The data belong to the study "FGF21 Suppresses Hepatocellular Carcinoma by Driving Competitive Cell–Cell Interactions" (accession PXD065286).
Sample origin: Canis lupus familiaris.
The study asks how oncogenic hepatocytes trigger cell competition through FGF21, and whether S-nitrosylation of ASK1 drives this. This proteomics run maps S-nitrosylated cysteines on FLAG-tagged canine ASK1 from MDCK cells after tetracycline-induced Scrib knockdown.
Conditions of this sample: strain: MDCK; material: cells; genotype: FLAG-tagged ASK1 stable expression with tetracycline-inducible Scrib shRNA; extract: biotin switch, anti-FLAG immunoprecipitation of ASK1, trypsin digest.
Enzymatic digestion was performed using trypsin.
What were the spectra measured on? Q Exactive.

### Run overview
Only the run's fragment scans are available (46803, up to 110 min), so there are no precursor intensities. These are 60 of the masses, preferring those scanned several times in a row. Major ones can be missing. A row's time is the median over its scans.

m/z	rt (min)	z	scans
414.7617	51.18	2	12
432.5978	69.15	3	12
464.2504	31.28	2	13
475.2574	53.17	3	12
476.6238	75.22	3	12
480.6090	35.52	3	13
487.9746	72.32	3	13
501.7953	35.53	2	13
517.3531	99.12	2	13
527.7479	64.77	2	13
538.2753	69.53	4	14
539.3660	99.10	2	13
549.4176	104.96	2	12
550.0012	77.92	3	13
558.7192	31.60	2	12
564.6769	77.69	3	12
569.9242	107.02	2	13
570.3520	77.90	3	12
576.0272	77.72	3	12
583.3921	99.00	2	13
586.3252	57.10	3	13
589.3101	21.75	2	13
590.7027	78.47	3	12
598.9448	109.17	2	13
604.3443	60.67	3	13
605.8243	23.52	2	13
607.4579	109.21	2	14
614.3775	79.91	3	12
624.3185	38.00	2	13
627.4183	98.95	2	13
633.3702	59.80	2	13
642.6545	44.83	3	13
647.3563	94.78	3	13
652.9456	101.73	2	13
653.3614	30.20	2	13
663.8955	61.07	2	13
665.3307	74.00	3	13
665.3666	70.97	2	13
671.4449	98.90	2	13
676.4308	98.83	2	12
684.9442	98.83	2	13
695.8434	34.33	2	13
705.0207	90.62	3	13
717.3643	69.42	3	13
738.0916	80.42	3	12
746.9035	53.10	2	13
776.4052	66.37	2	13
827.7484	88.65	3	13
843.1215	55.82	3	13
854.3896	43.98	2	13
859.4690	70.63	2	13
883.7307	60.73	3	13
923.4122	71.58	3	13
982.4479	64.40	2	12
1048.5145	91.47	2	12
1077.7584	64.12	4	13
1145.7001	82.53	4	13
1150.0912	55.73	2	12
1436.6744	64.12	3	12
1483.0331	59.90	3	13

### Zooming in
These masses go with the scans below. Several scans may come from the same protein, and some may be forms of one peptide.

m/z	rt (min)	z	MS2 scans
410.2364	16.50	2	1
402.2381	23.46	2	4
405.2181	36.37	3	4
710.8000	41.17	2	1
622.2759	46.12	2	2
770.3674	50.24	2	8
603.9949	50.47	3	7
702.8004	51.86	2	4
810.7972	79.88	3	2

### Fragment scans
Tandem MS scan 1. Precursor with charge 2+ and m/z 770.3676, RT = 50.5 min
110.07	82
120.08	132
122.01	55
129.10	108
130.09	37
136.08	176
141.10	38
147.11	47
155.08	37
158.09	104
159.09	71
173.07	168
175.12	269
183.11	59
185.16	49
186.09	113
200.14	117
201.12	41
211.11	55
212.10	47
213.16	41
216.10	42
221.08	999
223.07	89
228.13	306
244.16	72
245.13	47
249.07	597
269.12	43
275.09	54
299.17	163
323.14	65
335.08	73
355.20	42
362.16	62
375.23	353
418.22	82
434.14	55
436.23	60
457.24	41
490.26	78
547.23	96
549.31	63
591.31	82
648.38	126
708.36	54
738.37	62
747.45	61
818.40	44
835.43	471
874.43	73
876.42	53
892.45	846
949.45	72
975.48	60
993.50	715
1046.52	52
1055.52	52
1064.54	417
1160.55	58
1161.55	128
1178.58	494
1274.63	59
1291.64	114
Call: C[+45.9877]VINATGPFTDTVR
Reliability: 90%
Also possible: none
Source protein: Glycerol-3-phosphate dehydrogenase, mitochondrial (GPD2, A0A8C0YXP4)
Ion assignments:
- 120.08: imm. F
- 122.01: a1
- 155.08: int GP
- 158.09: y1-NH3
- 175.12: y1
- 183.11: int TV-H2O
- 185.16: int VI-CO
- 186.09: int NA
- 200.14: int IN-CO
- 201.12: int TV
- 213.16: int VI
- 221.08: a2
- 228.13: int IN
- 245.13: int PF
- 249.07: b2
- 299.17: int INA
- 362.16: b3
- 375.23: y3
- 418.22: y7(2+)
- 490.26: y4
- 547.23: b5
- 591.31: y5
- 738.37: y6
- 818.40: y7-NH3
- 835.43: y7
- 874.43: y8-H2O
- 892.45: y8
- 975.48: y9-H2O
- 993.50: y9
- 1046.52: y10-H2O
- 1064.54: y10
- 1161.55: y11-NH3
- 1178.58: y11
- 1274.63: y12-NH3

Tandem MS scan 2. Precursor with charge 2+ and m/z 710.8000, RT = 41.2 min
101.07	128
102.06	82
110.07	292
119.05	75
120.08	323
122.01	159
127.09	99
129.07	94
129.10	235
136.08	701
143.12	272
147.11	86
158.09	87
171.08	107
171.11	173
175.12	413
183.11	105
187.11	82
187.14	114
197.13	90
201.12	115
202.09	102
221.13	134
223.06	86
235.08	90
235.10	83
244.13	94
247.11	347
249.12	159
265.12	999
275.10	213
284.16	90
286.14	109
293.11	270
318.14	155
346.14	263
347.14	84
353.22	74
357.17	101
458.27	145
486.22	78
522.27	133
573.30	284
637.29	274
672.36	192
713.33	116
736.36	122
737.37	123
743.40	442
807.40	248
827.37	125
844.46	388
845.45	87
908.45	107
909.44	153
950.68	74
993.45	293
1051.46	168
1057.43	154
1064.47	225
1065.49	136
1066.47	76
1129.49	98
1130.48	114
Call: EYAC[+45.9877]TAVDM[+15.9949]ISR
Reliability: 90%
Also possible: none
Source protein: Glycerol-3-phosphate dehydrogenase, mitochondrial (GPD2, A0A8C0YXP4)
Ion assignments:
- 102.06: a1
- 136.08: imm. Y
- 158.09: y1-NH3
- 175.12: y1
- 265.12: a2
- 275.10: b2-H2O
- 286.14: int AVD
- 293.11: b2
- 346.14: b3-H2O
- 458.27: y4-CH4SO
- 522.27: y4
- 573.30: y5-CH4SO
- 637.29: y5
- 672.36: y6-CH4SO
- 736.36: y6
- 743.40: y7-CH4SO
- 807.40: y7
- 908.45: y8
- 993.45: y9-CH4SO
- 1057.43: y9

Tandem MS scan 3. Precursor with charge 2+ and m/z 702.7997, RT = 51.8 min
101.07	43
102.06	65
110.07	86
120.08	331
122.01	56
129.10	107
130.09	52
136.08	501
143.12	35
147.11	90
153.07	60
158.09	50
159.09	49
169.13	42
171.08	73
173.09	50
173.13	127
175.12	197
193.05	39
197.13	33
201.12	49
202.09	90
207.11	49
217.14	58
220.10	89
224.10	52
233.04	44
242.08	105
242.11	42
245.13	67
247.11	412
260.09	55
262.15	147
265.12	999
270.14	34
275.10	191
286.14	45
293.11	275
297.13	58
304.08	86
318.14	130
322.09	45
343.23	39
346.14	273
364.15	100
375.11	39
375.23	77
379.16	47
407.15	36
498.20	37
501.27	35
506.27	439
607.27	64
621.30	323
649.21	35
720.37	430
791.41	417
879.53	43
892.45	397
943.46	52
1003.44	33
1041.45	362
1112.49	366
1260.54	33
Against scan 2, this peptide measures about 16.00 Da lighter. Recurring here: scan 2's b2 and y1. Shifted by that mass: that scan's y4 to 506.27, y5 to 621.30, y6 to 720.37, y7 to 791.41, y8 to 892.45.
Call: EYAC[+45.9877]TAVDMISR
Reliability: 90%
Also possible: none
Source protein: Glycerol-3-phosphate dehydrogenase, mitochondrial (GPD2, A0A8C0YXP4)
Ion assignments:
- 102.06: a1
- 136.08: imm. Y
- 158.09: y1-NH3
- 173.09: int TA
- 173.13: int IS-CO
- 175.12: y1
- 201.12: int IS
- 245.13: y2-NH3
- 262.15: y2
- 265.12: a2
- 275.10: b2-H2O
- 286.14: int AVD
- 293.11: b2
- 304.08: int AC[+45.9877]T-H2O
- 322.09: int AC[+45.9877]T
- 346.14: b3-H2O
- 364.15: b3
- 375.23: y3
- 506.27: y4
- 621.30: y5
- 720.37: y6
- 791.41: y7
- 892.45: y8
- 1041.45: y9
- 1112.49: y10

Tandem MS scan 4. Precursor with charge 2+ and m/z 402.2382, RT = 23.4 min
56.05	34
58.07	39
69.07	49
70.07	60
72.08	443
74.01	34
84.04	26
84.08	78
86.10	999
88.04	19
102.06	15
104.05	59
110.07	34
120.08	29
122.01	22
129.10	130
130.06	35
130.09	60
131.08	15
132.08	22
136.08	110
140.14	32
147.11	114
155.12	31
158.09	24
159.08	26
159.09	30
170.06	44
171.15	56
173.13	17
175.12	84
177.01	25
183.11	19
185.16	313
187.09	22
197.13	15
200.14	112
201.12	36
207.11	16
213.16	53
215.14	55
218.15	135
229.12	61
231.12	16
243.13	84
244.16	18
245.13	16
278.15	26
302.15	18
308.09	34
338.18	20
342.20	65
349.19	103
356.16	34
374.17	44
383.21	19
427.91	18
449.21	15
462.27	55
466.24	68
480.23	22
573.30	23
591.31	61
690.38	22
Call: IVELMAK
Reliability: 99%
Also possible: none
Source protein: Glycerol-3-phosphate dehydrogenase, mitochondrial (GPD2, A0A8C0YXP4)
Ion assignments:
- 72.08: imm. V
- 84.04: imm. E-H2O
- 84.08: imm. K-NH3
- 86.10: imm. L/I
- 102.06: imm. E
- 104.05: imm. M
- 129.10: y1-H2O
- 130.09: y1-NH3
- 147.11: y1
- 185.16: a2
- 200.14: y2-H2O
- 201.12: y2-NH3
- 213.16: b2
- 215.14: int EL-CO
- 218.15: y2
- 229.12: int VE
- 243.13: int EL
- 245.13: int LM
- 342.20: b3
- 349.19: y3
- 356.16: int ELM-H2O
- 374.17: int ELM
- 462.27: y4
- 573.30: y5-H2O
- 591.31: y5
- 690.38: y6

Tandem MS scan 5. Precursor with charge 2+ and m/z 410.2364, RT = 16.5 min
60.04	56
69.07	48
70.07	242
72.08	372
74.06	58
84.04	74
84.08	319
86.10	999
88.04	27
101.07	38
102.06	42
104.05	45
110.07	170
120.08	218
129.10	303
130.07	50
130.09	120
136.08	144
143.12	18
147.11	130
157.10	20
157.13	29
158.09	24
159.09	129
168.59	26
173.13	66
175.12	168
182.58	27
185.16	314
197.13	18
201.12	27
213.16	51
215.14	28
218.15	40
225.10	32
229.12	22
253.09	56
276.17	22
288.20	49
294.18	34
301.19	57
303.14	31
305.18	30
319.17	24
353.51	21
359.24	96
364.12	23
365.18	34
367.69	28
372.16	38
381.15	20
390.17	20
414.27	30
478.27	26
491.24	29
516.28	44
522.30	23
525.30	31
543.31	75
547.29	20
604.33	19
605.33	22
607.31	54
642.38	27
Relative to scan 4, this peptide measures about 16.00 Da heavier. Recurring here: scan 4's b2, y1 and y2. Shifted by that mass: that scan's y3 to 365.18, y4 to 478.27, y5 to 607.31.
Call: IVELM(ox)AK
Reliability: 99%
Also possible: none
Source protein: Glycerol-3-phosphate dehydrogenase, mitochondrial (GPD2, A0A8C0YXP4)
Ion assignments:
- 72.08: imm. V
- 84.04: imm. E-H2O
- 84.08: imm. K-NH3
- 86.10: imm. L/I
- 102.06: imm. E
- 104.05: imm. M
- 129.10: y1-H2O
- 130.09: y1-NH3
- 147.11: y1
- 185.16: a2
- 201.12: y2-NH3
- 213.16: b2
- 218.15: y2
- 229.12: int VE
- 301.19: y3-CH4SO
- 365.18: y3
- 372.16: int ELM(ox)-H2O
- 390.17: int ELM(ox)
- 414.27: y4-CH4SO
- 478.27: y4
- 543.31: y5-CH4SO
- 607.31: y5
- 642.38: y6-CH4SO

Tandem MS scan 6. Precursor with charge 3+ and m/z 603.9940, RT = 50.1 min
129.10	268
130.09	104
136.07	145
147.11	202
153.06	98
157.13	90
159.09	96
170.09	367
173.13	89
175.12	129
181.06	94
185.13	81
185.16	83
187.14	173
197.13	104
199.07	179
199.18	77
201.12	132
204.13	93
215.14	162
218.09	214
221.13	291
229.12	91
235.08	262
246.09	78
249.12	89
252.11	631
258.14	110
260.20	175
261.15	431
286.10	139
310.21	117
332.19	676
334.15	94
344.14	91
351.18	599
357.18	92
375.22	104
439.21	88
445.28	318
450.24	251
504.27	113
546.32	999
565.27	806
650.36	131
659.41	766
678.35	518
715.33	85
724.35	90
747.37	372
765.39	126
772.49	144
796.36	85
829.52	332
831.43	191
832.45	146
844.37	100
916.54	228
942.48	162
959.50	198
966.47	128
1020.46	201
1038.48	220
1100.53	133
Call: NHVVDISESGLITIAGGK
Reliability: 99%
Also possible: none
Source protein: Glycerol-3-phosphate dehydrogenase, mitochondrial (GPD2, A0A8C0YXP4)
Ion assignments:
- 129.10: y1-H2O
- 130.09: y1-NH3
- 147.11: y1
- 157.13: int IA-CO
- 173.13: int IS-CO
- 185.13: int IA
- 187.14: int IT-CO
- 197.13: int IT-H2O
- 201.12: int IS
- 204.13: y2
- 215.14: int IT
- 229.12: int DI
- 235.08: b2-NH3
- 252.11: b2
- 258.14: int SGL
- 261.15: y3
- 332.19: y4
- 334.15: b3-NH3
- 351.18: b3
- 445.28: y5
- 450.24: b4
- 546.32: y6
- 565.27: b5
- 650.36: a6
- 659.41: y7
- 678.35: b6
- 747.37: b7-H2O
- 765.39: b7
- 772.49: y8
- 829.52: y9
- 916.54: y10
- 1020.46: b10-H2O
- 1038.48: b10

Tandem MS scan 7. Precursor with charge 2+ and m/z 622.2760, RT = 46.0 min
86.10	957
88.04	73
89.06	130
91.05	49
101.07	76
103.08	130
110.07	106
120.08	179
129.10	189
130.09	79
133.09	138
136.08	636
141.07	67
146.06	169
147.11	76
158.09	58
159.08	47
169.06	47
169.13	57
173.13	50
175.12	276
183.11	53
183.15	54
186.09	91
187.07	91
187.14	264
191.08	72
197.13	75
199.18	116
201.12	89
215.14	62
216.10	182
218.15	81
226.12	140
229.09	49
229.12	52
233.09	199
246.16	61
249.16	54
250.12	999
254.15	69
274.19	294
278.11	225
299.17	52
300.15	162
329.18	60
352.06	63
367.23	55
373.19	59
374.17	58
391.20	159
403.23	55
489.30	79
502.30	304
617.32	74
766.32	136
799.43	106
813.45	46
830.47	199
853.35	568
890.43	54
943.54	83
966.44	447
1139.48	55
Call: NYLSC[+45.9877]DVEVR
Reliability: 90%
Also possible: none
Source protein: Glycerol-3-phosphate dehydrogenase, mitochondrial (GPD2, A0A8C0YXP4)
Ion assignments:
- 86.10: imm. L/I
- 88.04: imm. D
- 136.08: imm. Y
- 158.09: y1-NH3
- 173.13: int LS-CO
- 175.12: y1
- 183.11: int LS-H2O
- 201.12: int LS
- 229.12: int VE
- 250.12: a2
- 274.19: y2
- 278.11: b2
- 352.06: int SC[+45.9877]D
- 373.19: b3-H2O
- 374.17: b3-NH3
- 391.20: b3
- 403.23: y3
- 502.30: y4
- 617.32: y5
- 766.32: y6
- 853.35: y7
- 966.44: y8

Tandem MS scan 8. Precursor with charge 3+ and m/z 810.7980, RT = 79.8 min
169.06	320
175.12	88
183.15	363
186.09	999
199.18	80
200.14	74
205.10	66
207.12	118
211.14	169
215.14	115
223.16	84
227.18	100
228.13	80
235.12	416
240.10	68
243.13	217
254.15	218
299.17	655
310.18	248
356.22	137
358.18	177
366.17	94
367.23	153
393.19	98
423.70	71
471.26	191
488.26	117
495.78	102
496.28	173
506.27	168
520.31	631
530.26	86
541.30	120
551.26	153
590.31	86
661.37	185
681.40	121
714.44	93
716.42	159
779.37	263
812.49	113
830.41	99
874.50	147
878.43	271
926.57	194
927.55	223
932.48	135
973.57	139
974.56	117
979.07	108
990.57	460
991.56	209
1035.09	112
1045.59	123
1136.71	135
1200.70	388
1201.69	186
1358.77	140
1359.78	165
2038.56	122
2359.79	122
Call: ANLLEIAPHLSAPLPIM(ox)LPIYK
Reliability: 90%
Also possible: none
Source protein: Glycerol-3-phosphate dehydrogenase, mitochondrial (GPD2, A0A8C0YXP4)
Ion assignments:
- 169.06: b2-NH3
- 186.09: b2
- 299.17: b3
- 310.18: y2
- 356.22: int LLE
- 358.18: int PIM(ox)
- 471.26: b9-H2O(2+)
- 495.78: y8(2+)
- 506.27: int PHLSA
- 520.31: y4
- 541.30: b5
- 926.57: y8-CH4SO
- 990.57: y8
- 1136.71: y10-CH4SO
- 1200.70: y10
- 1358.77: y12
- 1359.78: y12+i

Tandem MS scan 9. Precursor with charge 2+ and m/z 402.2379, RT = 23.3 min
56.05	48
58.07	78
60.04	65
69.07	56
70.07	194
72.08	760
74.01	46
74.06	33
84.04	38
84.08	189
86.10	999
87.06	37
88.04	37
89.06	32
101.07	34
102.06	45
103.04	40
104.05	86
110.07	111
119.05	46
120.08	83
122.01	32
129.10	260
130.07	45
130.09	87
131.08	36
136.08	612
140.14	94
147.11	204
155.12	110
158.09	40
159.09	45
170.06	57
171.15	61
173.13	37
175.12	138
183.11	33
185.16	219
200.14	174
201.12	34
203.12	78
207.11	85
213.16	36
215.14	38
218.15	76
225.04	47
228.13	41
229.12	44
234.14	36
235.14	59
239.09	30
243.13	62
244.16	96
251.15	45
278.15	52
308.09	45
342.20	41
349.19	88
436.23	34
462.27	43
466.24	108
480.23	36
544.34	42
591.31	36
Same precursor as scan 4 and at about the same time. Recurring here: scan 4's b2, b3, y1, y2, y3, y4 and y5.
Call: IVELMAK
Reliability: 98%
Also possible: none
Source protein: Glycerol-3-phosphate dehydrogenase, mitochondrial (GPD2, A0A8C0YXP4)
Ion assignments:
- 72.08: imm. V
- 84.04: imm. E-H2O
- 84.08: imm. K-NH3
- 86.10: imm. L/I
- 102.06: imm. E
- 104.05: imm. M
- 129.10: y1-H2O
- 130.09: y1-NH3
- 147.11: y1
- 185.16: a2
- 200.14: y2-H2O
- 201.12: y2-NH3
- 213.16: b2
- 215.14: int EL-CO
- 218.15: y2
- 229.12: int VE
- 243.13: int EL
- 342.20: b3
- 349.19: y3
- 462.27: y4
- 591.31: y5

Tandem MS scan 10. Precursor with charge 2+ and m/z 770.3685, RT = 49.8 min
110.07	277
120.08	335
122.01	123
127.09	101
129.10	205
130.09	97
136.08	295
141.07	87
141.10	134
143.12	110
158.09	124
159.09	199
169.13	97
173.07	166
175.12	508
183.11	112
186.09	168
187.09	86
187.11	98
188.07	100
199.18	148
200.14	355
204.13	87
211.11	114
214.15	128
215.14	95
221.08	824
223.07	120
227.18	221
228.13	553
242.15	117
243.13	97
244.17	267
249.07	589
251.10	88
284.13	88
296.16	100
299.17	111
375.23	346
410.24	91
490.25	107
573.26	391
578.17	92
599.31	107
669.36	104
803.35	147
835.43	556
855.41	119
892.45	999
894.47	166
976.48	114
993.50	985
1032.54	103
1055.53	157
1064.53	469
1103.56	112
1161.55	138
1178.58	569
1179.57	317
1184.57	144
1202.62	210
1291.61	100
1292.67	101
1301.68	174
The same precursor as scan 1. The peaks in common include that scan's b2, y1, y3, y7, y8, y9, y10 and y11.
Call: C[+45.9877]VINATGPFTDTVR
Reliability: 90%
Also possible: none
Source protein: Glycerol-3-phosphate dehydrogenase, mitochondrial (GPD2, A0A8C0YXP4)
Ion assignments:
- 120.08: imm. F
- 122.01: a1
- 158.09: y1-NH3
- 175.12: y1
- 186.09: int NA
- 200.14: int IN-CO
- 221.08: a2
- 228.13: int IN
- 249.07: b2
- 299.17: int INA
- 375.23: y3
- 835.43: y7
- 892.45: y8
- 993.50: y9
- 1064.53: y10
- 1161.55: y11-NH3
- 1178.58: y11

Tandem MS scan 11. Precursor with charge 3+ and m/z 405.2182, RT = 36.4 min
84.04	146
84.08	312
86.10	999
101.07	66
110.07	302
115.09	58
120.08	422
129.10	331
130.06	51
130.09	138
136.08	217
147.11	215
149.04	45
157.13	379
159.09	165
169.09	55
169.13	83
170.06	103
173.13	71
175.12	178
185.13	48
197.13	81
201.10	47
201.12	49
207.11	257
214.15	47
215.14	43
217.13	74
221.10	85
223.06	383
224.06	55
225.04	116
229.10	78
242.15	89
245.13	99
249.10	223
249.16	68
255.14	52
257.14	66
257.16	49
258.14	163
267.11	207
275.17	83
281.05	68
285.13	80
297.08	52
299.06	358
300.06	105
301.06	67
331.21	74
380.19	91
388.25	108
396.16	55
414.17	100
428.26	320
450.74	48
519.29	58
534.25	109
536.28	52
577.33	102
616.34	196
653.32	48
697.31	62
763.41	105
Call: ALEHFPMLQK
Reliability: 99%
Also possible: none
Source protein: Glycerol-3-phosphate dehydrogenase, mitochondrial (GPD2, A0A8C0YXP4)
Ion assignments:
- 84.04: imm. E-H2O
- 84.08: imm. K-NH3
- 86.10: imm. L/I
- 101.07: imm. Q
- 110.07: imm. H
- 120.08: imm. F
- 129.10: y1-H2O
- 130.09: y1-NH3
- 147.11: y1
- 157.13: a2
- 185.13: b2
- 257.16: y2-H2O
- 258.14: y2-NH3
- 275.17: y2
- 380.19: int LEH
- 388.25: y3
- 396.16: int EHF-H2O
- 414.17: int EHF
- 450.74: y7(2+)
- 519.29: y4
- 616.34: y5
- 763.41: y6

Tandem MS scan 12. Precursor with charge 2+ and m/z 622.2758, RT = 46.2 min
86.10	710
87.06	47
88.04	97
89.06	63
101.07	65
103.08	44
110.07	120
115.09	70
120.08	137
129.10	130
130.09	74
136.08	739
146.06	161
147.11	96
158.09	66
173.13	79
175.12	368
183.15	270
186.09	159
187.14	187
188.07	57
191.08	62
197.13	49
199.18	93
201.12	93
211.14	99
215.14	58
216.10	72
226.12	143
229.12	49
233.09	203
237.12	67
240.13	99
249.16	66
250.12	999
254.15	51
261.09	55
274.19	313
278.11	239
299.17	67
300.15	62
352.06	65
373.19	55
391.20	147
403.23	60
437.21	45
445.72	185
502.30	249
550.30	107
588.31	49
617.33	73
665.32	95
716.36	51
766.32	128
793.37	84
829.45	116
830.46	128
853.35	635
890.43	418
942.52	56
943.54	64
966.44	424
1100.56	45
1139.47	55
The same precursor as scan 7 and at about the same time. The peaks in common include that scan's y1, y2, y3, y4, y5, y6, y7 and y8.
Call: NYLSC[+45.9877]DVEVR
Reliability: 90%
Also possible: none
Source protein: Glycerol-3-phosphate dehydrogenase, mitochondrial (GPD2, A0A8C0YXP4)
Ion assignments:
- 86.10: imm. L/I
- 87.06: a1
- 88.04: imm. D
- 136.08: imm. Y
- 158.09: y1-NH3
- 173.13: int LS-CO
- 175.12: y1
- 201.12: int LS
- 229.12: int VE
- 250.12: a2
- 261.09: b2-NH3
- 274.19: y2
- 278.11: b2
- 352.06: int SC[+45.9877]D
- 373.19: b3-H2O
- 391.20: b3
- 403.23: y3
- 502.30: y4
- 617.33: y5
- 766.32: y6
- 853.35: y7
- 966.44: y8
Probably mixed in: AAPLPQDFLDR [z=2] - b3 240.13, y4 550.30, y5 665.32, y7 890.43

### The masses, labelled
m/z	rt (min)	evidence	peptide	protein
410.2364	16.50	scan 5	IVELM(ox)AK	GPD2
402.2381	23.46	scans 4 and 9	IVELMAK	GPD2
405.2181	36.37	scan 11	ALEHFPMLQK	GPD2
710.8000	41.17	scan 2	EYAC[+45.9877]TAVDM[+15.9949]ISR	GPD2
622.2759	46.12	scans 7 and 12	NYLSC[+45.9877]DVEVR	GPD2
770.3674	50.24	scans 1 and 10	C[+45.9877]VINATGPFTDTVR	GPD2
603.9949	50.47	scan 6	NHVVDISESGLITIAGGK	GPD2
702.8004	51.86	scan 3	EYAC[+45.9877]TAVDMISR	GPD2
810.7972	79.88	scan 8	ANLLEIAPHLSAPLPIM(ox)LPIYK	GPD2

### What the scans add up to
- Scans 1, 2, 3, 4, 5, 6, 7, 8, 9, 10, 11 and 12: 7 peptides of Glycerol-3-phosphate dehydrogenase, mitochondrial (GPD2, A0A8C0YXP4). These scans cover residues 1488-1509, 1543-1552, 1628-1641, 1724-1733, 1762-1779, 1886-1897 and 1916-1922 of its 2070 residues.